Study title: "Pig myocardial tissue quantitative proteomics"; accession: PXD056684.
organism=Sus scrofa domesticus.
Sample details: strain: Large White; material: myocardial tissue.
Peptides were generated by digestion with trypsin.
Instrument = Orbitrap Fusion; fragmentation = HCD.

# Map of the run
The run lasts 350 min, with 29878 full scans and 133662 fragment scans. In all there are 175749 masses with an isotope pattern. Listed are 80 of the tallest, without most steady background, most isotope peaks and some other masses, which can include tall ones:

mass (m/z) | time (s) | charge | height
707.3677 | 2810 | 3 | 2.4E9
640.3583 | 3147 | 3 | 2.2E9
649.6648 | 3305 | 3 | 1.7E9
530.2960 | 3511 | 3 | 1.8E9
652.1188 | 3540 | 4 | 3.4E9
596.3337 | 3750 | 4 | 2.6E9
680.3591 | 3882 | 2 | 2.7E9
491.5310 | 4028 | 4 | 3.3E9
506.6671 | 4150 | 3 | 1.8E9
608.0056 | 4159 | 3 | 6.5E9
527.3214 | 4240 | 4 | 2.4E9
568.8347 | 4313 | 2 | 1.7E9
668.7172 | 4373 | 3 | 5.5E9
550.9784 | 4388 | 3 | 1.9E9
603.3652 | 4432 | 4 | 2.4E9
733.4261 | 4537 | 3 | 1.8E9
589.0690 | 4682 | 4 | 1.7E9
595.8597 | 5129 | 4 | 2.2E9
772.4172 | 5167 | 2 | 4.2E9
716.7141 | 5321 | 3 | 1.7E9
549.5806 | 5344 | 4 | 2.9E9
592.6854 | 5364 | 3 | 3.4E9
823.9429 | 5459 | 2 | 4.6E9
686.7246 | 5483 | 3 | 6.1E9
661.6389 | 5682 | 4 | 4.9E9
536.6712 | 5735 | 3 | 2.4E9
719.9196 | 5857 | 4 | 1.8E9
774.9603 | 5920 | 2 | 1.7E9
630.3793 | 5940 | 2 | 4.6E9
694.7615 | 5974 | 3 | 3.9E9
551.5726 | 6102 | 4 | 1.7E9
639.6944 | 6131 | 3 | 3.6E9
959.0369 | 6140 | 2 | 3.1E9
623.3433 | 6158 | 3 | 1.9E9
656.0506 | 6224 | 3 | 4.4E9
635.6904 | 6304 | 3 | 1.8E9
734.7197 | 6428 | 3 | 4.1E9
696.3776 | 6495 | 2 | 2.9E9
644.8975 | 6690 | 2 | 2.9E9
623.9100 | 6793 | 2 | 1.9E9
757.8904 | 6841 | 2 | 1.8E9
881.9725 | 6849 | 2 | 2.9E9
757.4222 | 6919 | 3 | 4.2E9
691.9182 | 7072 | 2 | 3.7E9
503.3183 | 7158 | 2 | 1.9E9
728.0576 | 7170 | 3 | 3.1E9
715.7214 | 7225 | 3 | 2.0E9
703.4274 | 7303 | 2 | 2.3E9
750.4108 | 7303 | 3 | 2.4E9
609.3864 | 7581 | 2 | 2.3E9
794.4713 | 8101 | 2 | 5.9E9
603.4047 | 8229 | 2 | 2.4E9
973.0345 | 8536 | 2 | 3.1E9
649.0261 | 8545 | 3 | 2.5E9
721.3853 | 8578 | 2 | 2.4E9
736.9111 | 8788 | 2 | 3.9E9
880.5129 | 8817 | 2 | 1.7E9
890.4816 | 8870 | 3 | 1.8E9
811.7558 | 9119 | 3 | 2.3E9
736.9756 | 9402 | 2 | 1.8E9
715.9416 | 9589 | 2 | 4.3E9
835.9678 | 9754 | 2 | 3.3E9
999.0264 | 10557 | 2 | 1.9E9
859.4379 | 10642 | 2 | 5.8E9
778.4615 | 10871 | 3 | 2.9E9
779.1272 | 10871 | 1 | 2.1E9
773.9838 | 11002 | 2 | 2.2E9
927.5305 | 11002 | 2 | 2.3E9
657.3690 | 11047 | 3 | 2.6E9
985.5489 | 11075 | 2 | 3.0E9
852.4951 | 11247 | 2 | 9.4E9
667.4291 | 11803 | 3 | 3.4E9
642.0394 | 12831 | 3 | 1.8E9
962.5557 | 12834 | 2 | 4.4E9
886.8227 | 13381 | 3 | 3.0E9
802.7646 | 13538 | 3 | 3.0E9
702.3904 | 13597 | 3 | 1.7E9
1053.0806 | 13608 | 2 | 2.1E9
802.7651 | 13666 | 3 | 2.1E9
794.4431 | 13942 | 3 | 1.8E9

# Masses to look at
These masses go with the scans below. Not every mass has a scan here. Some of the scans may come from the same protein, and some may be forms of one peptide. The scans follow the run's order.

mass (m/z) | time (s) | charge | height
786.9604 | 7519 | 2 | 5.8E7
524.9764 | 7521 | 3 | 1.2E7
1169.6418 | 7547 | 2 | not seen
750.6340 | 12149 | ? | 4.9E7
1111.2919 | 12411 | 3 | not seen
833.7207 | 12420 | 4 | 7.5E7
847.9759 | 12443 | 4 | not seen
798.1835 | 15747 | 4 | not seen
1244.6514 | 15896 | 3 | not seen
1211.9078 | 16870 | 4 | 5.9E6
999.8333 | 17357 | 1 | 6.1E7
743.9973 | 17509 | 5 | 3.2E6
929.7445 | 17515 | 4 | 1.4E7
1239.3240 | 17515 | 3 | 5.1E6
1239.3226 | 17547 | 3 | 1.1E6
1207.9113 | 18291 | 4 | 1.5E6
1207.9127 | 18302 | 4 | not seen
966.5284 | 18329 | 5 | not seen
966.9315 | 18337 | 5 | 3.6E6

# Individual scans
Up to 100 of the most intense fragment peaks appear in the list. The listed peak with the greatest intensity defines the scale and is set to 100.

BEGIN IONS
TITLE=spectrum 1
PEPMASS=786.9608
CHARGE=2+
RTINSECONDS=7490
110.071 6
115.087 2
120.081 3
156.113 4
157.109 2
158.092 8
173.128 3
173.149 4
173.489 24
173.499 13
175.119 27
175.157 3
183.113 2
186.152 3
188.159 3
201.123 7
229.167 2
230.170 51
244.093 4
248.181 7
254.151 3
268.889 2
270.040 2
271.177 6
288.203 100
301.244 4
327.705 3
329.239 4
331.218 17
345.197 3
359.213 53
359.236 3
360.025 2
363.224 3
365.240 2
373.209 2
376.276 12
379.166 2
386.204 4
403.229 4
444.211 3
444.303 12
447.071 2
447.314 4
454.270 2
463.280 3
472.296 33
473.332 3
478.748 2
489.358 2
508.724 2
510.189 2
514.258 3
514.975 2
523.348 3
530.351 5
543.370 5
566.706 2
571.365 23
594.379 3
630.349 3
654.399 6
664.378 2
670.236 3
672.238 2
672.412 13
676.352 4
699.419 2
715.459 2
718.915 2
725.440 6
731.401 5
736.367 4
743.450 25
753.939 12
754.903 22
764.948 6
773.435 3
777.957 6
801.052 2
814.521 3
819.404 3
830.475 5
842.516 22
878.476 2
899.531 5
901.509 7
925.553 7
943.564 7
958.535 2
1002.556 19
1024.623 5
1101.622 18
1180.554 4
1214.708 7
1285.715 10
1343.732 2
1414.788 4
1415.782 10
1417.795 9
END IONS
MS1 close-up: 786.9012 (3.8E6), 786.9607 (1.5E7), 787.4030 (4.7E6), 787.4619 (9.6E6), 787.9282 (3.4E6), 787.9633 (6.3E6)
Fragment ions:
m/z 175.12: y1
m/z 288.20: y2
m/z 403.23: y3
m/z 731.40: y6
m/z 830.48: y7
m/z 901.51: y8
m/z 1002.56: y9
m/z 1101.62: y10
m/z 1214.71: y11
m/z 359.21: b1
m/z 472.30: b2
m/z 571.37: b3
m/z 672.41: b4
m/z 743.45: b5
m/z 842.52: b6
m/z 943.56: b7
m/z 1285.72: b10
m/z 157.11: y1-H2O
m/z 158.09: y1-NH3
m/z 271.18: y2-NH3
m/z 386.20: y3-NH3
m/z 514.26: y4-NH3
m/z 654.40: b4-H2O
m/z 725.44: b5-H2O
m/z 925.55: b7-H2O
m/z 1024.62: b8-H2O
m/z 331.22: a1
m/z 444.30: a2
m/z 543.37: a3
m/z 715.46: a5
m/z 814.52: a6
m/z 777.96: parent-H2O++
m/z 173.13: int. VT-CO
m/z 183.11: int. VT-H2O
m/z 201.12: int. VT
m/z 244.09: int. QD
m/z 373.21: int. TAVT
m/z 444.21: int. TVQD
m/z 230.17: cleaved tag
Top hit: (tmt)-EIVTAVTVQDLR [99%]

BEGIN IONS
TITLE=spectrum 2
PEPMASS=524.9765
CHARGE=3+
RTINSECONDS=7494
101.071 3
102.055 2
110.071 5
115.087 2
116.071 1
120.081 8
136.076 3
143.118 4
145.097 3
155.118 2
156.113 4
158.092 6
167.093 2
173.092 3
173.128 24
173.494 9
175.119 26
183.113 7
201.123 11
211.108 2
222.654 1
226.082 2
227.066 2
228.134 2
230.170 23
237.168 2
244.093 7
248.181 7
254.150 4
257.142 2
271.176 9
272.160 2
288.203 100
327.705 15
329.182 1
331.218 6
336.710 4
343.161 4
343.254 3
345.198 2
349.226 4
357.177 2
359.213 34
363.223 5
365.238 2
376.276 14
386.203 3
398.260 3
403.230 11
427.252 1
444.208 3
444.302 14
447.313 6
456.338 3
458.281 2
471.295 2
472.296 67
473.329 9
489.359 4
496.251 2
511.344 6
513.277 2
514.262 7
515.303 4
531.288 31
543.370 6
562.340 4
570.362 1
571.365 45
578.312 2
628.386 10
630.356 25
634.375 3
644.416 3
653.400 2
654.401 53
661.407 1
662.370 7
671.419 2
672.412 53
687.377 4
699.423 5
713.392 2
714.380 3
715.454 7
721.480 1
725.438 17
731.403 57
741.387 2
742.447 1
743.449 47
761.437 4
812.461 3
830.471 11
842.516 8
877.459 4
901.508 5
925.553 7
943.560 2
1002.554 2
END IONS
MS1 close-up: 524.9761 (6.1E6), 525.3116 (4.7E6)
Same neutral mass as scan 1, at another charge and at about the same time. The peaks in common include scan 1's b7, y1, y2, y3, y6, y7, y8 and y9.
Fragment ions:
m/z 175.12: y1
m/z 288.20: y2
m/z 403.23: y3
m/z 531.29: y4
m/z 630.36: y5
m/z 731.40: y6
m/z 830.47: y7
m/z 901.51: y8
m/z 1002.55: y9
m/z 359.21: b1
m/z 472.30: b2
m/z 571.37: b3
m/z 672.41: b4
m/z 743.45: b5
m/z 842.52: b6
m/z 943.56: b7
m/z 158.09: y1-NH3
m/z 271.18: y2-NH3
m/z 386.20: y3-NH3
m/z 513.28: y4-H2O
m/z 514.26: y4-NH3
m/z 257.14: y4-H2O++
m/z 713.39: y6-H2O
m/z 714.38: y6-NH3
m/z 812.46: y7-H2O
m/z 654.40: b4-H2O
m/z 725.44: b5-H2O
m/z 925.55: b7-H2O
m/z 331.22: a1
m/z 444.30: a2
m/z 543.37: a3
m/z 644.42: a4
m/z 715.45: a5
m/z 145.10: int. TA-CO
m/z 173.09: int. TA
m/z 173.13: int. VT-CO
m/z 183.11: int. VT-H2O
m/z 201.12: int. VT
m/z 228.13: int. VQ
m/z 244.09: int. QD
m/z 254.15: int. VTA-H2O
m/z 272.16: int. VTA
m/z 329.18: int. TVQ
m/z 343.16: int. VQD
m/z 357.18: int. QDL
m/z 444.21: int. TVQD
m/z 101.07: imm Q
m/z 102.06: imm E
m/z 230.17: cleaved tag
Top hit: (tmt)-EIVTAVTVQDLR [99%]
Further peaks fit a co-eluting peptide: (tmt)-DIGFVM(ox)VDAK(tmt), 3+, precursor 523.63. Ions: y1 376.28, y2 447.31, b2 458.28, b3 515.30, y3 562.34, y4 661.41, b4 662.37, b5 761.44

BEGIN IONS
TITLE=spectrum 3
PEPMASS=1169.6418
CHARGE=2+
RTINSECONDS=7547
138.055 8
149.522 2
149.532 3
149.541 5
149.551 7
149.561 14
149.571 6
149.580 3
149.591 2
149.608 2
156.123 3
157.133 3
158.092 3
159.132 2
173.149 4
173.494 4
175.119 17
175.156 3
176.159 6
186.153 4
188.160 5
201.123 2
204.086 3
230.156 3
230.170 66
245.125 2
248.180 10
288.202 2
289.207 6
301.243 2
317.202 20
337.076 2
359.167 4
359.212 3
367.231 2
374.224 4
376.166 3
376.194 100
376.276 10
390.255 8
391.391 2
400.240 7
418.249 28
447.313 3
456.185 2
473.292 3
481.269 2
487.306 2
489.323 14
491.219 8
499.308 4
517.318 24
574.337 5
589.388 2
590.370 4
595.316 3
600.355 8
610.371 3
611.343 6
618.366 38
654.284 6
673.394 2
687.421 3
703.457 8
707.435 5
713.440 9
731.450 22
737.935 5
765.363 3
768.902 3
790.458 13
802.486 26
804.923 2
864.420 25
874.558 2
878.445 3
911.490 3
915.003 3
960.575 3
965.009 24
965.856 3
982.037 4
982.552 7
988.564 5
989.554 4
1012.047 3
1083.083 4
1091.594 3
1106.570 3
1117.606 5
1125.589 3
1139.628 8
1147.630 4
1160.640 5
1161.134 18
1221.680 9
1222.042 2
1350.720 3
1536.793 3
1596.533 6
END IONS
Fragment ions:
m/z 175.12: y1
m/z 376.19: y4
m/z 491.22: y5
m/z 654.28: y6
m/z 864.42: y8
m/z 1221.68: y9
m/z 611.34: y9++
m/z 1350.72: y10
m/z 1536.79: y11
m/z 768.90: y11++
m/z 911.49: y14++
m/z 317.20: b1
m/z 418.25: b2
m/z 517.32: b3
m/z 618.37: b4
m/z 731.45: b5
m/z 802.49: b6
m/z 988.56: b7
m/z 1117.61: b8
m/z 737.94: b9++
m/z 158.09: y1-NH3
m/z 245.13: y2-NH3
m/z 359.17: y4-NH3
m/z 400.24: b2-H2O
m/z 499.31: b3-H2O
m/z 600.36: b4-H2O
m/z 713.44: b5-H2O
m/z 289.21: a1
m/z 390.26: a2
m/z 489.32: a3
m/z 590.37: a4
m/z 703.46: a5
m/z 960.58: a7
m/z 1160.64: parent-H2O++
m/z 1161.13: parent-NH3++
m/z 201.12: int. TV
m/z 487.31: int. EK(tmt)
m/z 230.17: cleaved tag
Top hit: (tmt)-STVTLAWEK(tmt)PLYDGGSR [99%]

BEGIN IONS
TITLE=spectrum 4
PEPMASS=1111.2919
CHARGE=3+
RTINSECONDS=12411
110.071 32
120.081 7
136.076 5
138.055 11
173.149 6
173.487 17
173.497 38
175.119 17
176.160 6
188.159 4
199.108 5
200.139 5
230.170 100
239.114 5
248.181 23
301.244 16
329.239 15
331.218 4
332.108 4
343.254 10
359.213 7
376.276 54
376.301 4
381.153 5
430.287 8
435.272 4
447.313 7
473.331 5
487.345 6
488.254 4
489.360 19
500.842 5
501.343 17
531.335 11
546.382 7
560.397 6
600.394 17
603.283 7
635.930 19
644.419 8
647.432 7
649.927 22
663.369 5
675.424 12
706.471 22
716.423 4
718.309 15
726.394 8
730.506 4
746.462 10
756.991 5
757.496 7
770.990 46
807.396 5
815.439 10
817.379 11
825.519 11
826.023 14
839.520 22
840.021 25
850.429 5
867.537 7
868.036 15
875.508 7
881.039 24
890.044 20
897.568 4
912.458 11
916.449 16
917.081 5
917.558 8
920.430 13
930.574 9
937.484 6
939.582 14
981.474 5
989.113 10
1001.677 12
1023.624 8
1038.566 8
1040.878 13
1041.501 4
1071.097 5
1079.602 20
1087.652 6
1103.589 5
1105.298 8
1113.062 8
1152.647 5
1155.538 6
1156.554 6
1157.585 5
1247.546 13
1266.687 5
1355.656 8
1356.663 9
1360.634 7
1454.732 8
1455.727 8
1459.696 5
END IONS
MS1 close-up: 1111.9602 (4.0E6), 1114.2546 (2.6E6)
Fragment ions:
m/z 175.12: y1
m/z 435.27: y3
m/z 726.39: y5
m/z 912.46: y7
m/z 1041.50: y8
m/z 1155.54: y9
m/z 1355.66: y11
m/z 1454.73: y12
m/z 329.24: b1
m/z 430.29: b2
m/z 531.34: b3
m/z 644.42: b4
m/z 1001.68: b5
m/z 501.34: b5++
m/z 600.39: b7++
m/z 649.93: b8++
m/z 706.47: b9++
m/z 770.99: b10++
m/z 839.52: b11++
m/z 890.04: b12++
m/z 939.58: b13++
m/z 989.11: b14++
m/z 1157.59: y20-NH3++
m/z 881.04: b12-H2O++
m/z 930.57: b13-H2O++
m/z 1023.62: b15-H2O++
m/z 301.24: a1
m/z 1105.30: parent-H2O+++
m/z 110.07: imm H
m/z 120.08: imm F
m/z 136.08: imm Y
m/z 230.17: cleaved tag
m/z 840.02: b11++ isotope
m/z 1356.66: y11 isotope
m/z 1455.73: y12 isotope
Top hit: (tmt)-VTTLK(tmt)PTVLEHTVVSLNEGEQYLFR [99%]

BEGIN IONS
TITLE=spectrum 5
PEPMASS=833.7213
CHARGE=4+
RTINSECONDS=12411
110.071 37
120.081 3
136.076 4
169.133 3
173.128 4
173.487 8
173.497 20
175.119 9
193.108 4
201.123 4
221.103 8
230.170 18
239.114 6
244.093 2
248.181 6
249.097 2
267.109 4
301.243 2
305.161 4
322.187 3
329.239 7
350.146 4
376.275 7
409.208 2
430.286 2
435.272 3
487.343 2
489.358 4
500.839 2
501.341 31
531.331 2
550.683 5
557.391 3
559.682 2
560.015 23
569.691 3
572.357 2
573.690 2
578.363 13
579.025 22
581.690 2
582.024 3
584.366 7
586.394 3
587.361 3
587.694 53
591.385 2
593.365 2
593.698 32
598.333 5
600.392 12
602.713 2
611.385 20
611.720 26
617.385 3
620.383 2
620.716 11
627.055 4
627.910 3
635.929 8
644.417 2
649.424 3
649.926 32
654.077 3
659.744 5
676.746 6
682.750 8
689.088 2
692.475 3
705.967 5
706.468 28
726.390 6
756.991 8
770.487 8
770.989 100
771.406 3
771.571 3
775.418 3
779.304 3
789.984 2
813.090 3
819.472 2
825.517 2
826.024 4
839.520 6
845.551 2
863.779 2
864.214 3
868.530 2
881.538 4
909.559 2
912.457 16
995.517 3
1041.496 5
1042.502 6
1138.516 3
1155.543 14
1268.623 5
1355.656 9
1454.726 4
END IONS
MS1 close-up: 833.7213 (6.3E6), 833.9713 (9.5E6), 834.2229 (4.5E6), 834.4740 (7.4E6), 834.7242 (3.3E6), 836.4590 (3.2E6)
Same neutral mass as scan 4, in a different charge state and at about the same time. The peaks in common include scan 4's y1, y3, y5, y7, y8, y9, y11 and y12.
Fragment ions:
m/z 175.12: y1
m/z 322.19: y2
m/z 435.27: y3
m/z 598.33: y4
m/z 726.39: y5
m/z 912.46: y7
m/z 1041.50: y8
m/z 1155.54: y9
m/z 1268.62: y10
m/z 1355.66: y11
m/z 1454.73: y12
m/z 329.24: b1
m/z 430.29: b2
m/z 531.33: b3
m/z 644.42: b4
m/z 501.34: b5++
m/z 600.39: b7++
m/z 649.93: b8++
m/z 706.47: b9++
m/z 770.99: b10++
m/z 839.52: b11++
m/z 560.02: b11+++
m/z 593.70: b12+++
m/z 659.74: b14+++
m/z 305.16: y2-NH3
m/z 1138.52: y9-NH3
m/z 591.39: b7-H2O++
m/z 301.24: a1
m/z 173.13: int. TV-CO
m/z 201.12: int. TV
m/z 221.10: int. HT-H2O
m/z 239.11: int. HT
m/z 244.09: int. NE
m/z 249.10: int. EH-H2O
m/z 267.11: int. EH
m/z 110.07: imm H
m/z 120.08: imm F
m/z 136.08: imm Y
m/z 230.17: cleaved tag
m/z 1042.50: y8 isotope
Top hit: (tmt)-VTTLK(tmt)PTVLEHTVVSLNEGEQYLFR [99%]

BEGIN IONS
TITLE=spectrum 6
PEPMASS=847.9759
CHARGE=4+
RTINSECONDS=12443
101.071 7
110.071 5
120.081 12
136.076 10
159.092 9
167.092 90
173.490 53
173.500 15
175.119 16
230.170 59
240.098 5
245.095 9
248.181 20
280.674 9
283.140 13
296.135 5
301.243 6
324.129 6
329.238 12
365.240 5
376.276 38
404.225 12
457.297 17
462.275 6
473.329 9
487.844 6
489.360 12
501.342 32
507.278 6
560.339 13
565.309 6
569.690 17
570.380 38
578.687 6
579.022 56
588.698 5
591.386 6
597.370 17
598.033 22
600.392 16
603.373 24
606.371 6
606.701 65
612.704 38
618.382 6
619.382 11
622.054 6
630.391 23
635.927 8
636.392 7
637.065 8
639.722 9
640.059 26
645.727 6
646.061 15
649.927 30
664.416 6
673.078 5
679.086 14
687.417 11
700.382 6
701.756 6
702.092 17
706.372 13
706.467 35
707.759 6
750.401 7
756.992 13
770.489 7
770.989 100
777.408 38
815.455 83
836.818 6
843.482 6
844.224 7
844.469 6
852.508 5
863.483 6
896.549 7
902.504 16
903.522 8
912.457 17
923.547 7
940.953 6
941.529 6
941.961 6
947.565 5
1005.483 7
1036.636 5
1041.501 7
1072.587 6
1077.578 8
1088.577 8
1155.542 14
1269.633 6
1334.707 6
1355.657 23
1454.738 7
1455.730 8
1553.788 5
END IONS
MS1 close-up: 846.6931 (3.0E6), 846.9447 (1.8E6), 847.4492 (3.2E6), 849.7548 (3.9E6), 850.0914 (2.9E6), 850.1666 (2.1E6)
Relative to scan 5, the neutral mass is about 57.02 Da heavier. The peaks in common include that scan's b9++, b10++, y1, y7, y8, y9, y11 and y12. Shifted by that mass, divided by the ion's charge: that scan's b11+++ to 579.02, b12+++ to 612.70.
Fragment ions:
m/z 175.12: y1
m/z 912.46: y7
m/z 1041.50: y8
m/z 1155.54: y9
m/z 1355.66: y11
m/z 1454.74: y12
m/z 1553.79: y13
m/z 777.41: y13++
m/z 329.24: b1
m/z 501.34: b5++
m/z 600.39: b7++
m/z 649.93: b8++
m/z 706.47: b9++
m/z 770.99: b10++
m/z 579.02: b11+++
m/z 612.70: b12+++
m/z 645.73: b13+++
m/z 707.76: b15+++
m/z 591.39: b7-H2O++
m/z 301.24: a1
m/z 843.48: parent-H2O++++
m/z 101.07: imm Q
m/z 110.07: imm H
m/z 120.08: imm F
m/z 136.08: imm Y
m/z 230.17: cleaved tag
m/z 1455.73: y12 isotope
Top hit: (tmt)-VTTLK(tmt)PTVLEH(cam)TVVSLNEGEQYLFR [70%]

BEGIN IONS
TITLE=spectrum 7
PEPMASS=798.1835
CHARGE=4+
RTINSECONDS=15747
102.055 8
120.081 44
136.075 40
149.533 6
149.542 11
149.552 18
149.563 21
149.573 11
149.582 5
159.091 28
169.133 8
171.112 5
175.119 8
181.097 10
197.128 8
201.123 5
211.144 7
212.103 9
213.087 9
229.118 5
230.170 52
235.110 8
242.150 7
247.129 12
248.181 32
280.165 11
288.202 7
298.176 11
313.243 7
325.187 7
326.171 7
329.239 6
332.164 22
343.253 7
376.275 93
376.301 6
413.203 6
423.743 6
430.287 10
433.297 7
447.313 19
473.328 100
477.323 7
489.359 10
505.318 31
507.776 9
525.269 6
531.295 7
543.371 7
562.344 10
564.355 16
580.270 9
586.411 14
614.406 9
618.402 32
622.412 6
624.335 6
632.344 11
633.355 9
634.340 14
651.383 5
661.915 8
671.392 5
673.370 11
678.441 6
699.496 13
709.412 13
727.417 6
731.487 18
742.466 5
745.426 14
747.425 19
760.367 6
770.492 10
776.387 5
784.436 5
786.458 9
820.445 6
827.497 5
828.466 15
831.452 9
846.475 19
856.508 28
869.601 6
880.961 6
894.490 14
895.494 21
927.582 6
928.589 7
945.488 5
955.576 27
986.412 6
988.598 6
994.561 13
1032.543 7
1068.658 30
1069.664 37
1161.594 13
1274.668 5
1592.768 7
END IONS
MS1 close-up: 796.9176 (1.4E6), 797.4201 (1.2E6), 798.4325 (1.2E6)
Fragment ions:
m/z 376.28: y1
m/z 505.32: y2
m/z 618.40: y3
m/z 731.49: y4
m/z 531.30: b3
m/z 632.34: b4
m/z 745.43: b5
m/z 846.48: b6
m/z 1032.54: b7
m/z 1161.59: b8
m/z 1274.67: b9
m/z 727.42: b5-H2O
m/z 828.47: b6-H2O
m/z 280.17: int. PTV-H2O
m/z 298.18: int. PTV
m/z 325.19: int. GAPV
m/z 413.20: int. PTVD
m/z 102.06: imm E
m/z 136.08: imm Y
m/z 159.09: imm W
m/z 230.17: cleaved tag
Top hit: (tmt)-DSVTITWEIPTVDGGAPVNNYIIEK(tmt) [90%]

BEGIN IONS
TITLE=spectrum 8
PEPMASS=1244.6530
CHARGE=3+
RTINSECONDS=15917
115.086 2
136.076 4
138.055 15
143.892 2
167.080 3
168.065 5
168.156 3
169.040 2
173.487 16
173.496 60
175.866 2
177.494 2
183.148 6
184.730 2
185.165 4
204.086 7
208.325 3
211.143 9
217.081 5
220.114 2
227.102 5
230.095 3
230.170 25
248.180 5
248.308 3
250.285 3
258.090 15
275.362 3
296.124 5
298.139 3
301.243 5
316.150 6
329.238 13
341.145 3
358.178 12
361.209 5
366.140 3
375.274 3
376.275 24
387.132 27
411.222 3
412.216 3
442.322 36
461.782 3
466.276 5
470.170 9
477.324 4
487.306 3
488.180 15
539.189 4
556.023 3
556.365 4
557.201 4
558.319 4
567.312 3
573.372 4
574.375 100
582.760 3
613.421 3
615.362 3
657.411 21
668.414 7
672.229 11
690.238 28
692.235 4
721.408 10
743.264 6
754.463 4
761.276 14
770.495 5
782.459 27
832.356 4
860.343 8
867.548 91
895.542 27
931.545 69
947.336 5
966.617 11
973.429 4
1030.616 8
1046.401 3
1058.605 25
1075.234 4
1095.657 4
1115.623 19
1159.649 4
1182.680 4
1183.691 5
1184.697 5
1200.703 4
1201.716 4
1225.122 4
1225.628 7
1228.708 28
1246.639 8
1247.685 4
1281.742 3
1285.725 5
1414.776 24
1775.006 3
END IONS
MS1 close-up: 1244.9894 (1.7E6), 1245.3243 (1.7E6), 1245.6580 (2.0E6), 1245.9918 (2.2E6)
Fragment ions:
m/z 376.28: y1
m/z 477.32: y2
m/z 574.38: y3
m/z 721.41: y4
m/z 361.21: y4++
m/z 931.55: y6
m/z 466.28: y6++
m/z 1030.62: y7
m/z 1159.65: y8
m/z 329.24: b1
m/z 442.32: b2
m/z 668.41: b4
m/z 782.46: b5
m/z 895.54: b6
m/z 1058.61: b7
m/z 1115.62: b8
m/z 1228.71: b9
m/z 1285.73: b10
m/z 1414.78: b11
m/z 556.37: y3-H2O
m/z 657.41: y4-CH4SO
m/z 770.50: y5-CH4SO
m/z 966.62: y7-CH4SO
m/z 1095.66: y8-CH4SO
m/z 301.24: a1
m/z 754.46: a5
m/z 867.55: a6
m/z 183.15: int. LP-CO
m/z 211.14: int. LP
m/z 217.08: int. SE
m/z 227.10: int. PE
m/z 230.10: int. PC(cam)-CO
m/z 258.09: int. PC(cam)
m/z 298.14: int. VSE-H2O
m/z 316.15: int. VSE
m/z 341.15: int. PEN
m/z 358.18: int. PLM(ox)
m/z 387.13: int. EPC(cam)
m/z 488.18: int. PC(cam)ET
m/z 690.24: int. PC(cam)ETSD
m/z 136.08: imm Y
m/z 230.17: cleaved tag
Top hit: (tmt)-VLPENIYGIGEPC(cam)ETSDAVLVSEVPLM(ox)PTK(tmt) [99%]

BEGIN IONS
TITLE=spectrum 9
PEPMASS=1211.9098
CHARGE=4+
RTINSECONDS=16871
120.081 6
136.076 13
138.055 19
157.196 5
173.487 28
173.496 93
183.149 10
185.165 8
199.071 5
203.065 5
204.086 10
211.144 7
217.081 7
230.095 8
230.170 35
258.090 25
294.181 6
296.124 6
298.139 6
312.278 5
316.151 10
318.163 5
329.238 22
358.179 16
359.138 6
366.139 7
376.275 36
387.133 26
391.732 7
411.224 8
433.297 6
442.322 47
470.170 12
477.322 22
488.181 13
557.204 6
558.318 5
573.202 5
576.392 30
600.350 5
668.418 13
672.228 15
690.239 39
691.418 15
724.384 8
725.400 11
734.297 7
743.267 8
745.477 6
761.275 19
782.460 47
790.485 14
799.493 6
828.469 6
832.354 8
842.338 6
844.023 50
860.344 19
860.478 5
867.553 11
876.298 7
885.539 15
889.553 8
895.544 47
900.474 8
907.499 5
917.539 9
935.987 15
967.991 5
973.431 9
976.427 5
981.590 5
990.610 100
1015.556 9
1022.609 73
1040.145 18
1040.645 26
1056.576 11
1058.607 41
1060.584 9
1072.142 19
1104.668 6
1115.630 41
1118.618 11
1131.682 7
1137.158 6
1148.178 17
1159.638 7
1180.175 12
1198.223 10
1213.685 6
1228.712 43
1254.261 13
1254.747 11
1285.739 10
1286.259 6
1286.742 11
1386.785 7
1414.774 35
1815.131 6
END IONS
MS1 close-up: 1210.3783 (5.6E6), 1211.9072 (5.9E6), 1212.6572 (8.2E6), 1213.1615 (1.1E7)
Against scan 8, the neutral mass is about 1112.67 Da heavier. Shared peaks include that scan's b6, b7, b8, b9, b10, b11, y1 and y2. Shifted by that mass, divided by the ion's charge: scan 8's y4++ to 917.54 (y12++ here), y6++ to 1022.61 (y14++ here).
Fragment ions:
m/z 376.28: y1
m/z 477.32: y2
m/z 576.39: y3
m/z 691.42: y4
m/z 790.49: y5
m/z 889.55: y6
m/z 1131.68: y8
m/z 844.02: y11++
m/z 917.54: y12++
m/z 1022.61: y14++
m/z 1072.14: y15++
m/z 1180.18: y17++
m/z 1286.26: y19++
m/z 329.24: b1
m/z 442.32: b2
m/z 668.42: b4
m/z 782.46: b5
m/z 895.54: b6
m/z 1058.61: b7
m/z 1115.63: b8
m/z 1228.71: b9
m/z 1285.74: b10
m/z 1414.77: b11
m/z 885.54: y12-CH4SO++
m/z 990.61: y14-CH4SO++
m/z 1040.15: y15-CH4SO++
m/z 1148.18: y17-CH4SO++
m/z 1254.26: y19-CH4SO++
m/z 867.55: a6
m/z 1386.79: a11
m/z 183.15: int. LP-CO
m/z 199.07: int. SE-H2O
m/z 203.07: int. SD
m/z 211.14: int. LP
m/z 217.08: int. SE
m/z 230.10: int. PC(cam)-CO
m/z 258.09: int. PC(cam)
m/z 298.14: int. VSE-H2O
m/z 316.15: int. VSE
m/z 358.18: int. PLM(ox)
m/z 387.13: int. EPC(cam)
m/z 488.18: int. PC(cam)ET
m/z 690.24: int. PC(cam)ETSD
m/z 136.08: imm Y
m/z 230.17: cleaved tag
m/z 1040.65: y15-CH4SO++ isotope
m/z 1286.74: b10 isotope
Top hit: (tmt)-VLPENIYGIGEPC(cam)ETSDAVLVSEVPLM(ox)PTK(tmt)LEVVDVTK(tmt) [99%]

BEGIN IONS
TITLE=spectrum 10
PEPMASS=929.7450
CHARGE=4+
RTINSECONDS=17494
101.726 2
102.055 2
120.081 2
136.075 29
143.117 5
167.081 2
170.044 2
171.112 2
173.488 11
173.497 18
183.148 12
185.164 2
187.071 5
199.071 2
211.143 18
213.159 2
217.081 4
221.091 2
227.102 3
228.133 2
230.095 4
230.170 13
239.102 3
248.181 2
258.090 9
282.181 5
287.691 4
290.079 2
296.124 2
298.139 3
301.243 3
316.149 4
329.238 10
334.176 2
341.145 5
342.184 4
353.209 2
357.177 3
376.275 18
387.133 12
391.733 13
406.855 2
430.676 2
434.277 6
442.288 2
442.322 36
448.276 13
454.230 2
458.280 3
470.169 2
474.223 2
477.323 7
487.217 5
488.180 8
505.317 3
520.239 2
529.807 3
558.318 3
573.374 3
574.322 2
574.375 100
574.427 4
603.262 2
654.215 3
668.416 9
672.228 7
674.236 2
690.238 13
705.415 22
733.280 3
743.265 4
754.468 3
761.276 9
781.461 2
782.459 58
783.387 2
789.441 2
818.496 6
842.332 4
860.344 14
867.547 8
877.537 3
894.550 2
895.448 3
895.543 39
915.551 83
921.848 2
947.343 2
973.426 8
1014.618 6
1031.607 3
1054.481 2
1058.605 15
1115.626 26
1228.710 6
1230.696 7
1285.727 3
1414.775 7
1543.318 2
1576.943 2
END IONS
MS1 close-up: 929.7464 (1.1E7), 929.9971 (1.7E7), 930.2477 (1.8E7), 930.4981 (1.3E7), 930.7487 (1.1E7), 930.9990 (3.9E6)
Relative to scan 8, the neutral mass is about 15.99 Da lighter. Shared peaks include scan 8's b7, b8, b9, b10, b11, y1, y2 and y3. Shifted by that mass, divided by the ion's charge: that scan's y4 to 705.42, y4++ to 353.21, y6 to 915.55, y6++ to 458.28, y7 to 1014.62.
Fragment ions:
m/z 376.28: y1
m/z 477.32: y2
m/z 574.38: y3
m/z 287.69: y3++
m/z 705.42: y4
m/z 353.21: y4++
m/z 818.50: y5
m/z 915.55: y6
m/z 458.28: y6++
m/z 1014.62: y7
m/z 1230.70: y9
m/z 329.24: b1
m/z 442.32: b2
m/z 668.42: b4
m/z 782.46: b5
m/z 895.54: b6
m/z 1058.61: b7
m/z 1115.63: b8
m/z 1228.71: b9
m/z 1285.73: b10
m/z 1414.78: b11
m/z 877.54: b6-H2O
m/z 301.24: a1
m/z 754.47: a5
m/z 867.55: a6
m/z 143.12: int. GI-CO
m/z 171.11: int. GI
m/z 183.15: int. LP-CO
m/z 185.16: int. VL-CO
m/z 187.07: int. GE
m/z 199.07: int. SE-H2O
m/z 211.14: int. LP
m/z 213.16: int. VL
m/z 217.08: int. SE
m/z 221.09: int. YG
m/z 227.10: int. PE
m/z 228.13: int. NI
m/z 230.10: int. PC(cam)-CO
m/z 258.09: int. PC(cam)
m/z 290.08: int. C(cam)E
m/z 298.14: int. VSE-H2O
m/z 316.15: int. VSE
m/z 334.18: int. IYG
m/z 341.15: int. PEN
m/z 342.18: int. PLM
m/z 357.18: int. ENI
m/z 387.13: int. EPC(cam)
m/z 454.23: int. LPEN
m/z 488.18: int. PC(cam)ET
m/z 520.24: int. ENIY
m/z 690.24: int. PC(cam)ETSD
m/z 102.06: imm E
m/z 136.08: imm Y
m/z 230.17: cleaved tag
Top hit: (tmt)-VLPENIYGIGEPC(cam)ETSDAVLVSEVPLMPTK(tmt) [99%]

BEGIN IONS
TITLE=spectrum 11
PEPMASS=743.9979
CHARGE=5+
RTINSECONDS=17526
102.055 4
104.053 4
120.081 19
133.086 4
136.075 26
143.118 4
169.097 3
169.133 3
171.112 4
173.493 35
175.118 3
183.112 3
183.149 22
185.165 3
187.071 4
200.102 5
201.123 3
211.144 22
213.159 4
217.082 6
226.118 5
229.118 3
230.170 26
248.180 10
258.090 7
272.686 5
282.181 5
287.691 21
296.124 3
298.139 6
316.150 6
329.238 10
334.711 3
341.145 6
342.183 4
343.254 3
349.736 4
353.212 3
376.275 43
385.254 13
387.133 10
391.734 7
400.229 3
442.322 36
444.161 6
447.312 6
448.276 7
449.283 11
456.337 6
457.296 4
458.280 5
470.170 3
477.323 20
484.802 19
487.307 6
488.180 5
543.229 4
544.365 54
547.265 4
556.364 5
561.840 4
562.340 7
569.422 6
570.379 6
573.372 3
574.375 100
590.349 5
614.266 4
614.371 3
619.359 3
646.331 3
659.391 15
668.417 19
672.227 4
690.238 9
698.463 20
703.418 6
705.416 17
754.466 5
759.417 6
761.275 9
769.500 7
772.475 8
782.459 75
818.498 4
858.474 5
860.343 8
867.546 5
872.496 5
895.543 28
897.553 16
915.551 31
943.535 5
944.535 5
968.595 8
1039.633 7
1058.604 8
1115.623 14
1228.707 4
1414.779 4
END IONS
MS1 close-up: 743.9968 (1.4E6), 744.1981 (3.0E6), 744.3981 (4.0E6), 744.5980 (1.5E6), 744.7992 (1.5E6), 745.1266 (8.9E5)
Same neutral mass as scan 10, in a different charge state. Recurring here: that scan's y2, y3, y3++, y4, y4++, y5, y6 and y6++.
Fragment ions:
m/z 376.28: y1
m/z 477.32: y2
m/z 574.38: y3
m/z 287.69: y3++
m/z 705.42: y4
m/z 353.21: y4++
m/z 818.50: y5
m/z 915.55: y6
m/z 458.28: y6++
m/z 329.24: b1
m/z 442.32: b2
m/z 668.42: b4
m/z 782.46: b5
m/z 895.54: b6
m/z 1058.60: b7
m/z 1115.62: b8
m/z 1228.71: b9
m/z 1414.78: b11
m/z 556.36: y3-H2O
m/z 754.47: a5
m/z 867.55: a6
m/z 143.12: int. GI-CO
m/z 171.11: int. GI
m/z 183.15: int. LP-CO
m/z 185.17: int. VL-CO
m/z 187.07: int. GE
m/z 201.12: int. EV-CO
m/z 211.14: int. LP
m/z 213.16: int. VL
m/z 217.08: int. SE
m/z 229.12: int. EV
m/z 258.09: int. PC(cam)
m/z 298.14: int. VSE-H2O
m/z 316.15: int. VSE
m/z 341.15: int. PEN
m/z 342.18: int. PLM
m/z 387.13: int. EPC(cam)
m/z 488.18: int. PC(cam)ET
m/z 690.24: int. PC(cam)ETSD
m/z 102.06: imm E
m/z 104.05: imm M
m/z 136.08: imm Y
m/z 230.17: cleaved tag
Top hit: (tmt)-VLPENIYGIGEPC(cam)ETSDAVLVSEVPLMPTK(tmt) [99%]

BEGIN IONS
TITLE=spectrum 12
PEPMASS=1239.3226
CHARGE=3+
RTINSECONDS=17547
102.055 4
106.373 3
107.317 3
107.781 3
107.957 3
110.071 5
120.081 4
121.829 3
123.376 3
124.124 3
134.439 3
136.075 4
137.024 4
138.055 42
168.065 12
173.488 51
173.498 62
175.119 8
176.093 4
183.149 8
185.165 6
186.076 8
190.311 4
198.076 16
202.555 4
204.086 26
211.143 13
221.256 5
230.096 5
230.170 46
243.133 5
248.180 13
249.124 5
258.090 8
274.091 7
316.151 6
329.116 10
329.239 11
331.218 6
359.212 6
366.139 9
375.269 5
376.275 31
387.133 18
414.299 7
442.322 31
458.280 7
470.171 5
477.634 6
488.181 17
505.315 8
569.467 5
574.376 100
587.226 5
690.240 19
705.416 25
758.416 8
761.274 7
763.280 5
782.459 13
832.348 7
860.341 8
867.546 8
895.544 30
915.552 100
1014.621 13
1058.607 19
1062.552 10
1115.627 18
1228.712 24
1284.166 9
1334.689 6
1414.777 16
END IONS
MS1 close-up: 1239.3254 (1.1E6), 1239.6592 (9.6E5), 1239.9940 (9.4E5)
The same neutral mass as scan 10, at another charge. The peaks in common include that scan's b9, b11, y1, y3, y4, y6, y6++ and y7.
Fragment ions:
m/z 376.28: y1
m/z 574.38: y3
m/z 705.42: y4
m/z 915.55: y6
m/z 458.28: y6++
m/z 1014.62: y7
m/z 329.24: b1
m/z 442.32: b2
m/z 782.46: b5
m/z 895.54: b6
m/z 1058.61: b7
m/z 1115.63: b8
m/z 1228.71: b9
m/z 1414.78: b11
m/z 867.55: a6
m/z 183.15: int. LP-CO
m/z 211.14: int. LP
m/z 230.10: int. PC(cam)-CO
m/z 258.09: int. PC(cam)
m/z 316.15: int. VSE
m/z 387.13: int. EPC(cam)
m/z 488.18: int. PC(cam)ET
m/z 690.24: int. PC(cam)ETSD
m/z 102.06: imm E
m/z 136.08: imm Y
m/z 230.17: cleaved tag
Top hit: (tmt)-VLPENIYGIGEPC(cam)ETSDAVLVSEVPLMPTK(tmt) [90%]

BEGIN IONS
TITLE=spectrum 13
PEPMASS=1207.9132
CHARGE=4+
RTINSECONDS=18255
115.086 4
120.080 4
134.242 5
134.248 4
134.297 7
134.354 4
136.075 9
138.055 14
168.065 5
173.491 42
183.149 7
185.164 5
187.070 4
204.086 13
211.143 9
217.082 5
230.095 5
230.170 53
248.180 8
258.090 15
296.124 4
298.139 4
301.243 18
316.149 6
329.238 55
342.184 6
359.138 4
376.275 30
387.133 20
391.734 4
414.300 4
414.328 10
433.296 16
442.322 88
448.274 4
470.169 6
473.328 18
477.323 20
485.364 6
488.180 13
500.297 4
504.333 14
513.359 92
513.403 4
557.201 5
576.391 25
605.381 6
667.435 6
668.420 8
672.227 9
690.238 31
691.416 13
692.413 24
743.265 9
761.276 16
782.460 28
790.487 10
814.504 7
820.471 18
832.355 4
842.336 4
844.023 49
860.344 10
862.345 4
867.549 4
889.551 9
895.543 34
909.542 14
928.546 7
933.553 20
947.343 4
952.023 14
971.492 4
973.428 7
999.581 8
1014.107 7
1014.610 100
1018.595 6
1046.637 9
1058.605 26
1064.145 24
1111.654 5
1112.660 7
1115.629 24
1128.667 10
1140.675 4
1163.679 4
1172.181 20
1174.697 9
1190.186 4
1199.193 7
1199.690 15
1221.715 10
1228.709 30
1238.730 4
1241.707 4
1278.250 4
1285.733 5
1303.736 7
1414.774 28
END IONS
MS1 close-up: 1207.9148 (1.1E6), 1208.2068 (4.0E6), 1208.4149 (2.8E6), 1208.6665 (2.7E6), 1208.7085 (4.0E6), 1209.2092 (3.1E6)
Compared with scan 9, this peptide measures about 15.99 Da lighter. Recurring here: scan 9's b11, y1, y2, y3, y4, y5, y6 and y11++. Shifted by that mass, divided by the ion's charge: scan 9's y12++ to 909.54, y14++ to 1014.61, y15++ to 1064.15, y17++ to 1172.18, y19++ to 1278.25.
Fragment ions:
m/z 376.28: y1
m/z 477.32: y2
m/z 576.39: y3
m/z 691.42: y4
m/z 790.49: y5
m/z 889.55: y6
m/z 1018.60: y7
m/z 844.02: y11++
m/z 909.54: y12++
m/z 1014.61: y14++
m/z 1064.15: y15++
m/z 1128.67: y16++
m/z 1172.18: y17++
m/z 1221.72: y18++
m/z 1278.25: y19++
m/z 329.24: b1
m/z 442.32: b2
m/z 668.42: b4
m/z 782.46: b5
m/z 895.54: b6
m/z 1058.61: b7
m/z 1115.63: b8
m/z 1228.71: b9
m/z 1285.73: b10
m/z 1414.77: b11
m/z 1163.68: y17-NH3++
m/z 301.24: a1
m/z 414.33: a2
m/z 867.55: a6
m/z 183.15: int. LP-CO
m/z 187.07: int. GE
m/z 211.14: int. LP
m/z 217.08: int. SE
m/z 230.10: int. PC(cam)-CO
m/z 258.09: int. PC(cam)
m/z 298.14: int. VSE-H2O
m/z 316.15: int. VSE
m/z 342.18: int. PLM
m/z 387.13: int. EPC(cam)
m/z 488.18: int. PC(cam)ET
m/z 690.24: int. PC(cam)ETSD
m/z 136.08: imm Y
m/z 230.17: cleaved tag
Top hit: (tmt)-VLPENIYGIGEPC(cam)ETSDAVLVSEVPLMPTK(tmt)LEVVDVTK(tmt) [99%]

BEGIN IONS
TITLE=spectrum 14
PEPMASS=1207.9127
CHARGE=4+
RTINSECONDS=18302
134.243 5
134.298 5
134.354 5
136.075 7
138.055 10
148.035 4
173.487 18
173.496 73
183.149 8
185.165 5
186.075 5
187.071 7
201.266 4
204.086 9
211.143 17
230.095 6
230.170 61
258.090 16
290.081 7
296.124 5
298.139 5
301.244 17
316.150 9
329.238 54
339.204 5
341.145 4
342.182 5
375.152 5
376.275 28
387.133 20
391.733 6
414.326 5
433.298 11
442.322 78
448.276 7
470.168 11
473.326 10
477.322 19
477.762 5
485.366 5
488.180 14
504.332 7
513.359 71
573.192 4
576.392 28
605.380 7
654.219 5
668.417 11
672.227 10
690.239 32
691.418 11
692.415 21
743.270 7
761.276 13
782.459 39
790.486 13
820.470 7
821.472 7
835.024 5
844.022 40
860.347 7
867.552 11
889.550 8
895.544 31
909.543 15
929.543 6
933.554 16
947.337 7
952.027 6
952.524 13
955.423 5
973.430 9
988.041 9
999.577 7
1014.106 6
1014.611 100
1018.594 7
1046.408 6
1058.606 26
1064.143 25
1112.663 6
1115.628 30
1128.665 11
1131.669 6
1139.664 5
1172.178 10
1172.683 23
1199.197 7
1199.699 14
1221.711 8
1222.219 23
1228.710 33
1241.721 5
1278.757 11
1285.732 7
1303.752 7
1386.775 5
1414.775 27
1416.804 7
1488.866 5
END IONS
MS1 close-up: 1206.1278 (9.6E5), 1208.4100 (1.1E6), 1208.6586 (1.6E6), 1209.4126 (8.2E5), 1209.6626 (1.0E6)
The same precursor as scan 13. Recurring here: that scan's y7, y11++, y12++, y14++, y15++, y16++, y17++ and y18++.
Fragment ions:
m/z 376.28: y1
m/z 477.32: y2
m/z 576.39: y3
m/z 691.42: y4
m/z 790.49: y5
m/z 889.55: y6
m/z 1018.59: y7
m/z 844.02: y11++
m/z 909.54: y12++
m/z 1014.61: y14++
m/z 1064.14: y15++
m/z 1128.67: y16++
m/z 1172.18: y17++
m/z 1221.71: y18++
m/z 329.24: b1
m/z 442.32: b2
m/z 668.42: b4
m/z 782.46: b5
m/z 895.54: b6
m/z 1058.61: b7
m/z 1115.63: b8
m/z 1228.71: b9
m/z 1285.73: b10
m/z 1414.78: b11
m/z 835.02: y11-H2O++
m/z 301.24: a1
m/z 414.33: a2
m/z 867.55: a6
m/z 1386.78: a11
m/z 183.15: int. LP-CO
m/z 187.07: int. GE
m/z 211.14: int. LP
m/z 230.10: int. PC(cam)-CO
m/z 258.09: int. PC(cam)
m/z 290.08: int. C(cam)E
m/z 298.14: int. VSE-H2O
m/z 316.15: int. VSE
m/z 341.15: int. PEN
m/z 342.18: int. PLM
m/z 375.15: int. TSDA
m/z 387.13: int. EPC(cam)
m/z 488.18: int. PC(cam)ET
m/z 690.24: int. PC(cam)ETSD
m/z 136.08: imm Y
m/z 230.17: cleaved tag
m/z 1172.68: y17++ isotope
m/z 1222.22: y18++ isotope
Top hit: (tmt)-VLPENIYGIGEPC(cam)ETSDAVLVSEVPLMPTK(tmt)LEVVDVTK(tmt) [99%]

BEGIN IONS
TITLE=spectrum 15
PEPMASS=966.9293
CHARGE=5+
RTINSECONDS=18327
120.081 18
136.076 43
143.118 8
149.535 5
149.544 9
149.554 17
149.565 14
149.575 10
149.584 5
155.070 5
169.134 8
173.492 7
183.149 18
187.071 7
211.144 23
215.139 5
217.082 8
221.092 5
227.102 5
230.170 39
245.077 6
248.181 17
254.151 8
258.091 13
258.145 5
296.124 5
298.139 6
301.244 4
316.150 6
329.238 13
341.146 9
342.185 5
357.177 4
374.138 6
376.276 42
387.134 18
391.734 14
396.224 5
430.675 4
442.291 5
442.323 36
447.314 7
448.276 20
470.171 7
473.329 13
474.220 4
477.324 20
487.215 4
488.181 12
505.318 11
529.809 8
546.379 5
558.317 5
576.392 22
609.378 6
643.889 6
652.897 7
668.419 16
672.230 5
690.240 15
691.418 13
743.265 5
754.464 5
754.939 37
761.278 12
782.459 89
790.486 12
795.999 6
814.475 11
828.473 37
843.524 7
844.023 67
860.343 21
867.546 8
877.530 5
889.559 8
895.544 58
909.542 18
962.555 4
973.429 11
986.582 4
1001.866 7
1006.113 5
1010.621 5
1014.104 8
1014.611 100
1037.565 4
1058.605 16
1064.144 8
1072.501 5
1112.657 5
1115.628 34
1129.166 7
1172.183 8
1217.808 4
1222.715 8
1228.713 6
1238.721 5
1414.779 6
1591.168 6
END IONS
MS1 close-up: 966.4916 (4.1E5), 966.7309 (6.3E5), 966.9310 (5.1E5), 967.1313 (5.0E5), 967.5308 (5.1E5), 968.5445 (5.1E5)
Fragment ions:
m/z 376.28: y1
m/z 477.32: y2
m/z 576.39: y3
m/z 691.42: y4
m/z 790.49: y5
m/z 889.56: y6
m/z 844.02: y11++
m/z 909.54: y12++
m/z 1014.61: y14++
m/z 1064.14: y15++
m/z 1172.18: y17++
m/z 329.24: b1
m/z 442.32: b2
m/z 668.42: b4
m/z 782.46: b5
m/z 895.54: b6
m/z 1058.61: b7
m/z 1115.63: b8
m/z 1228.71: b9
m/z 1414.78: b11
m/z 877.53: b6-H2O
m/z 301.24: a1
m/z 754.46: a5
m/z 867.55: a6
m/z 183.15: int. LP-CO
m/z 187.07: int. GE
m/z 211.14: int. LP
m/z 217.08: int. SE
m/z 221.09: int. YG
m/z 227.10: int. PE
m/z 258.09: int. PC(cam)
m/z 298.14: int. VSE-H2O
m/z 316.15: int. VSE
m/z 341.15: int. PEN
m/z 342.19: int. PLM
m/z 357.18: int. ENI
m/z 387.13: int. EPC(cam)
m/z 488.18: int. PC(cam)ET
m/z 690.24: int. PC(cam)ETSD
m/z 136.08: imm Y
m/z 230.17: cleaved tag
Top hit: (tmt)-VLPENIYGIGEPC(cam)ETSDAVLVSEVPLMPTK(tmt)LEVVDVTK(tmt) picked at isotope +2 [99%]

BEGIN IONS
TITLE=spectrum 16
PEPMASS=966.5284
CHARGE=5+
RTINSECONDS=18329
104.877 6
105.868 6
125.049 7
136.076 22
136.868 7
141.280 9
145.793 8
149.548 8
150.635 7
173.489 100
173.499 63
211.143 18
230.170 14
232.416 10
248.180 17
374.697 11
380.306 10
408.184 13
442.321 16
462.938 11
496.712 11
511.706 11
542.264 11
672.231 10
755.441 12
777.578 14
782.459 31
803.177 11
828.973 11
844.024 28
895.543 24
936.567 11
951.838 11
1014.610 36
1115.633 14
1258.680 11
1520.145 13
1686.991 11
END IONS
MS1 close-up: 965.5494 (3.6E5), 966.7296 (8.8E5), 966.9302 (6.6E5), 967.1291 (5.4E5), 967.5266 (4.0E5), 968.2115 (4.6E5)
The same neutral mass as scan 14, at another charge and at about the same time. The peaks in common include that scan's b2, b5, b6, b8, y11++ and y14++.
Fragment ions:
m/z 844.02: y11++
m/z 1014.61: y14++
m/z 442.32: b2
m/z 782.46: b5
m/z 895.54: b6
m/z 1115.63: b8
m/z 136.08: imm Y
m/z 230.17: cleaved tag
Top hit: (tmt)-VLPENIYGIGEPC(cam)ETSDAVLVSEVPLMPTK(tmt)LEVVDVTK(tmt) [60%]

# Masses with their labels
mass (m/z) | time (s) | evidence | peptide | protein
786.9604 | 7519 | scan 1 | (tmt)-EIVTAVTVQDLR | Titin (A0A8D1CN76)
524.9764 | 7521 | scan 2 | (tmt)-EIVTAVTVQDLR | Titin (A0A8D1CN76)
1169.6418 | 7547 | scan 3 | (tmt)-STVTLAWEK(tmt)PLYDGGSR | Titin (A0A8D1CN76)
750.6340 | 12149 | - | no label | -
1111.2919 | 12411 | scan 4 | (tmt)-VTTLK(tmt)PTVLEHTVVSLNEGEQYLFR | Titin (A0A8D1CN76)
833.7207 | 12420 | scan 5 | (tmt)-VTTLK(tmt)PTVLEHTVVSLNEGEQYLFR | Titin (A0A8D1CN76)
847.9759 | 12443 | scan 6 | (tmt)-VTTLK(tmt)PTVLEH(cam)TVVSLNEGEQYLFR (uncertain) | Titin (A0A8D1CN76), if the peptide is right
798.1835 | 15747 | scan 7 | (tmt)-DSVTITWEIPTVDGGAPVNNYIIEK(tmt) | Titin (A0A8D1CN76)
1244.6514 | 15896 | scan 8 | (tmt)-VLPENIYGIGEPC(cam)ETSDAVLVSEVPLM(ox)PTK(tmt) | Titin (A0A8D1CN76)
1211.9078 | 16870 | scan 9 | (tmt)-VLPENIYGIGEPC(cam)ETSDAVLVSEVPLM(ox)PTK(tmt)LEVVDVTK(tmt) | Titin (A0A8D1CN76)
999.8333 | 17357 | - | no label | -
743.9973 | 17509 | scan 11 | (tmt)-VLPENIYGIGEPC(cam)ETSDAVLVSEVPLMPTK(tmt) | Titin (A0A8D1CN76)
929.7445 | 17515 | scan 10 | (tmt)-VLPENIYGIGEPC(cam)ETSDAVLVSEVPLMPTK(tmt) | Titin (A0A8D1CN76)
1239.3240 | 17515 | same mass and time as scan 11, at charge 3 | (tmt)-VLPENIYGIGEPC(cam)ETSDAVLVSEVPLMPTK(tmt) | Titin (A0A8D1CN76)
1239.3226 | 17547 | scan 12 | (tmt)-VLPENIYGIGEPC(cam)ETSDAVLVSEVPLMPTK(tmt) | Titin (A0A8D1CN76)
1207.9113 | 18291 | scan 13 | (tmt)-VLPENIYGIGEPC(cam)ETSDAVLVSEVPLMPTK(tmt)LEVVDVTK(tmt) | Titin (A0A8D1CN76)
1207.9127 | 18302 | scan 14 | (tmt)-VLPENIYGIGEPC(cam)ETSDAVLVSEVPLMPTK(tmt)LEVVDVTK(tmt) | Titin (A0A8D1CN76)
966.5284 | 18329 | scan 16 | (tmt)-VLPENIYGIGEPC(cam)ETSDAVLVSEVPLMPTK(tmt)LEVVDVTK(tmt) (uncertain) | Titin (A0A8D1CN76), if the peptide is right
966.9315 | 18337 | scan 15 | (tmt)-VLPENIYGIGEPC(cam)ETSDAVLVSEVPLMPTK(tmt)LEVVDVTK(tmt) picked at isotope +2 | Titin (A0A8D1CN76)

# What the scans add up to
- Scans 1, 2, 3, 4, 5, 7, 8, 9, 10, 11, 12, 13, 14 and 15: 6 peptides of Titin (A0A8D1CN76). These scans cover residues 23149-23173, 23208-23262, 23281-23305 and 23319-23330 of its 27023 residues. Scans 6 and 16 may belong here too.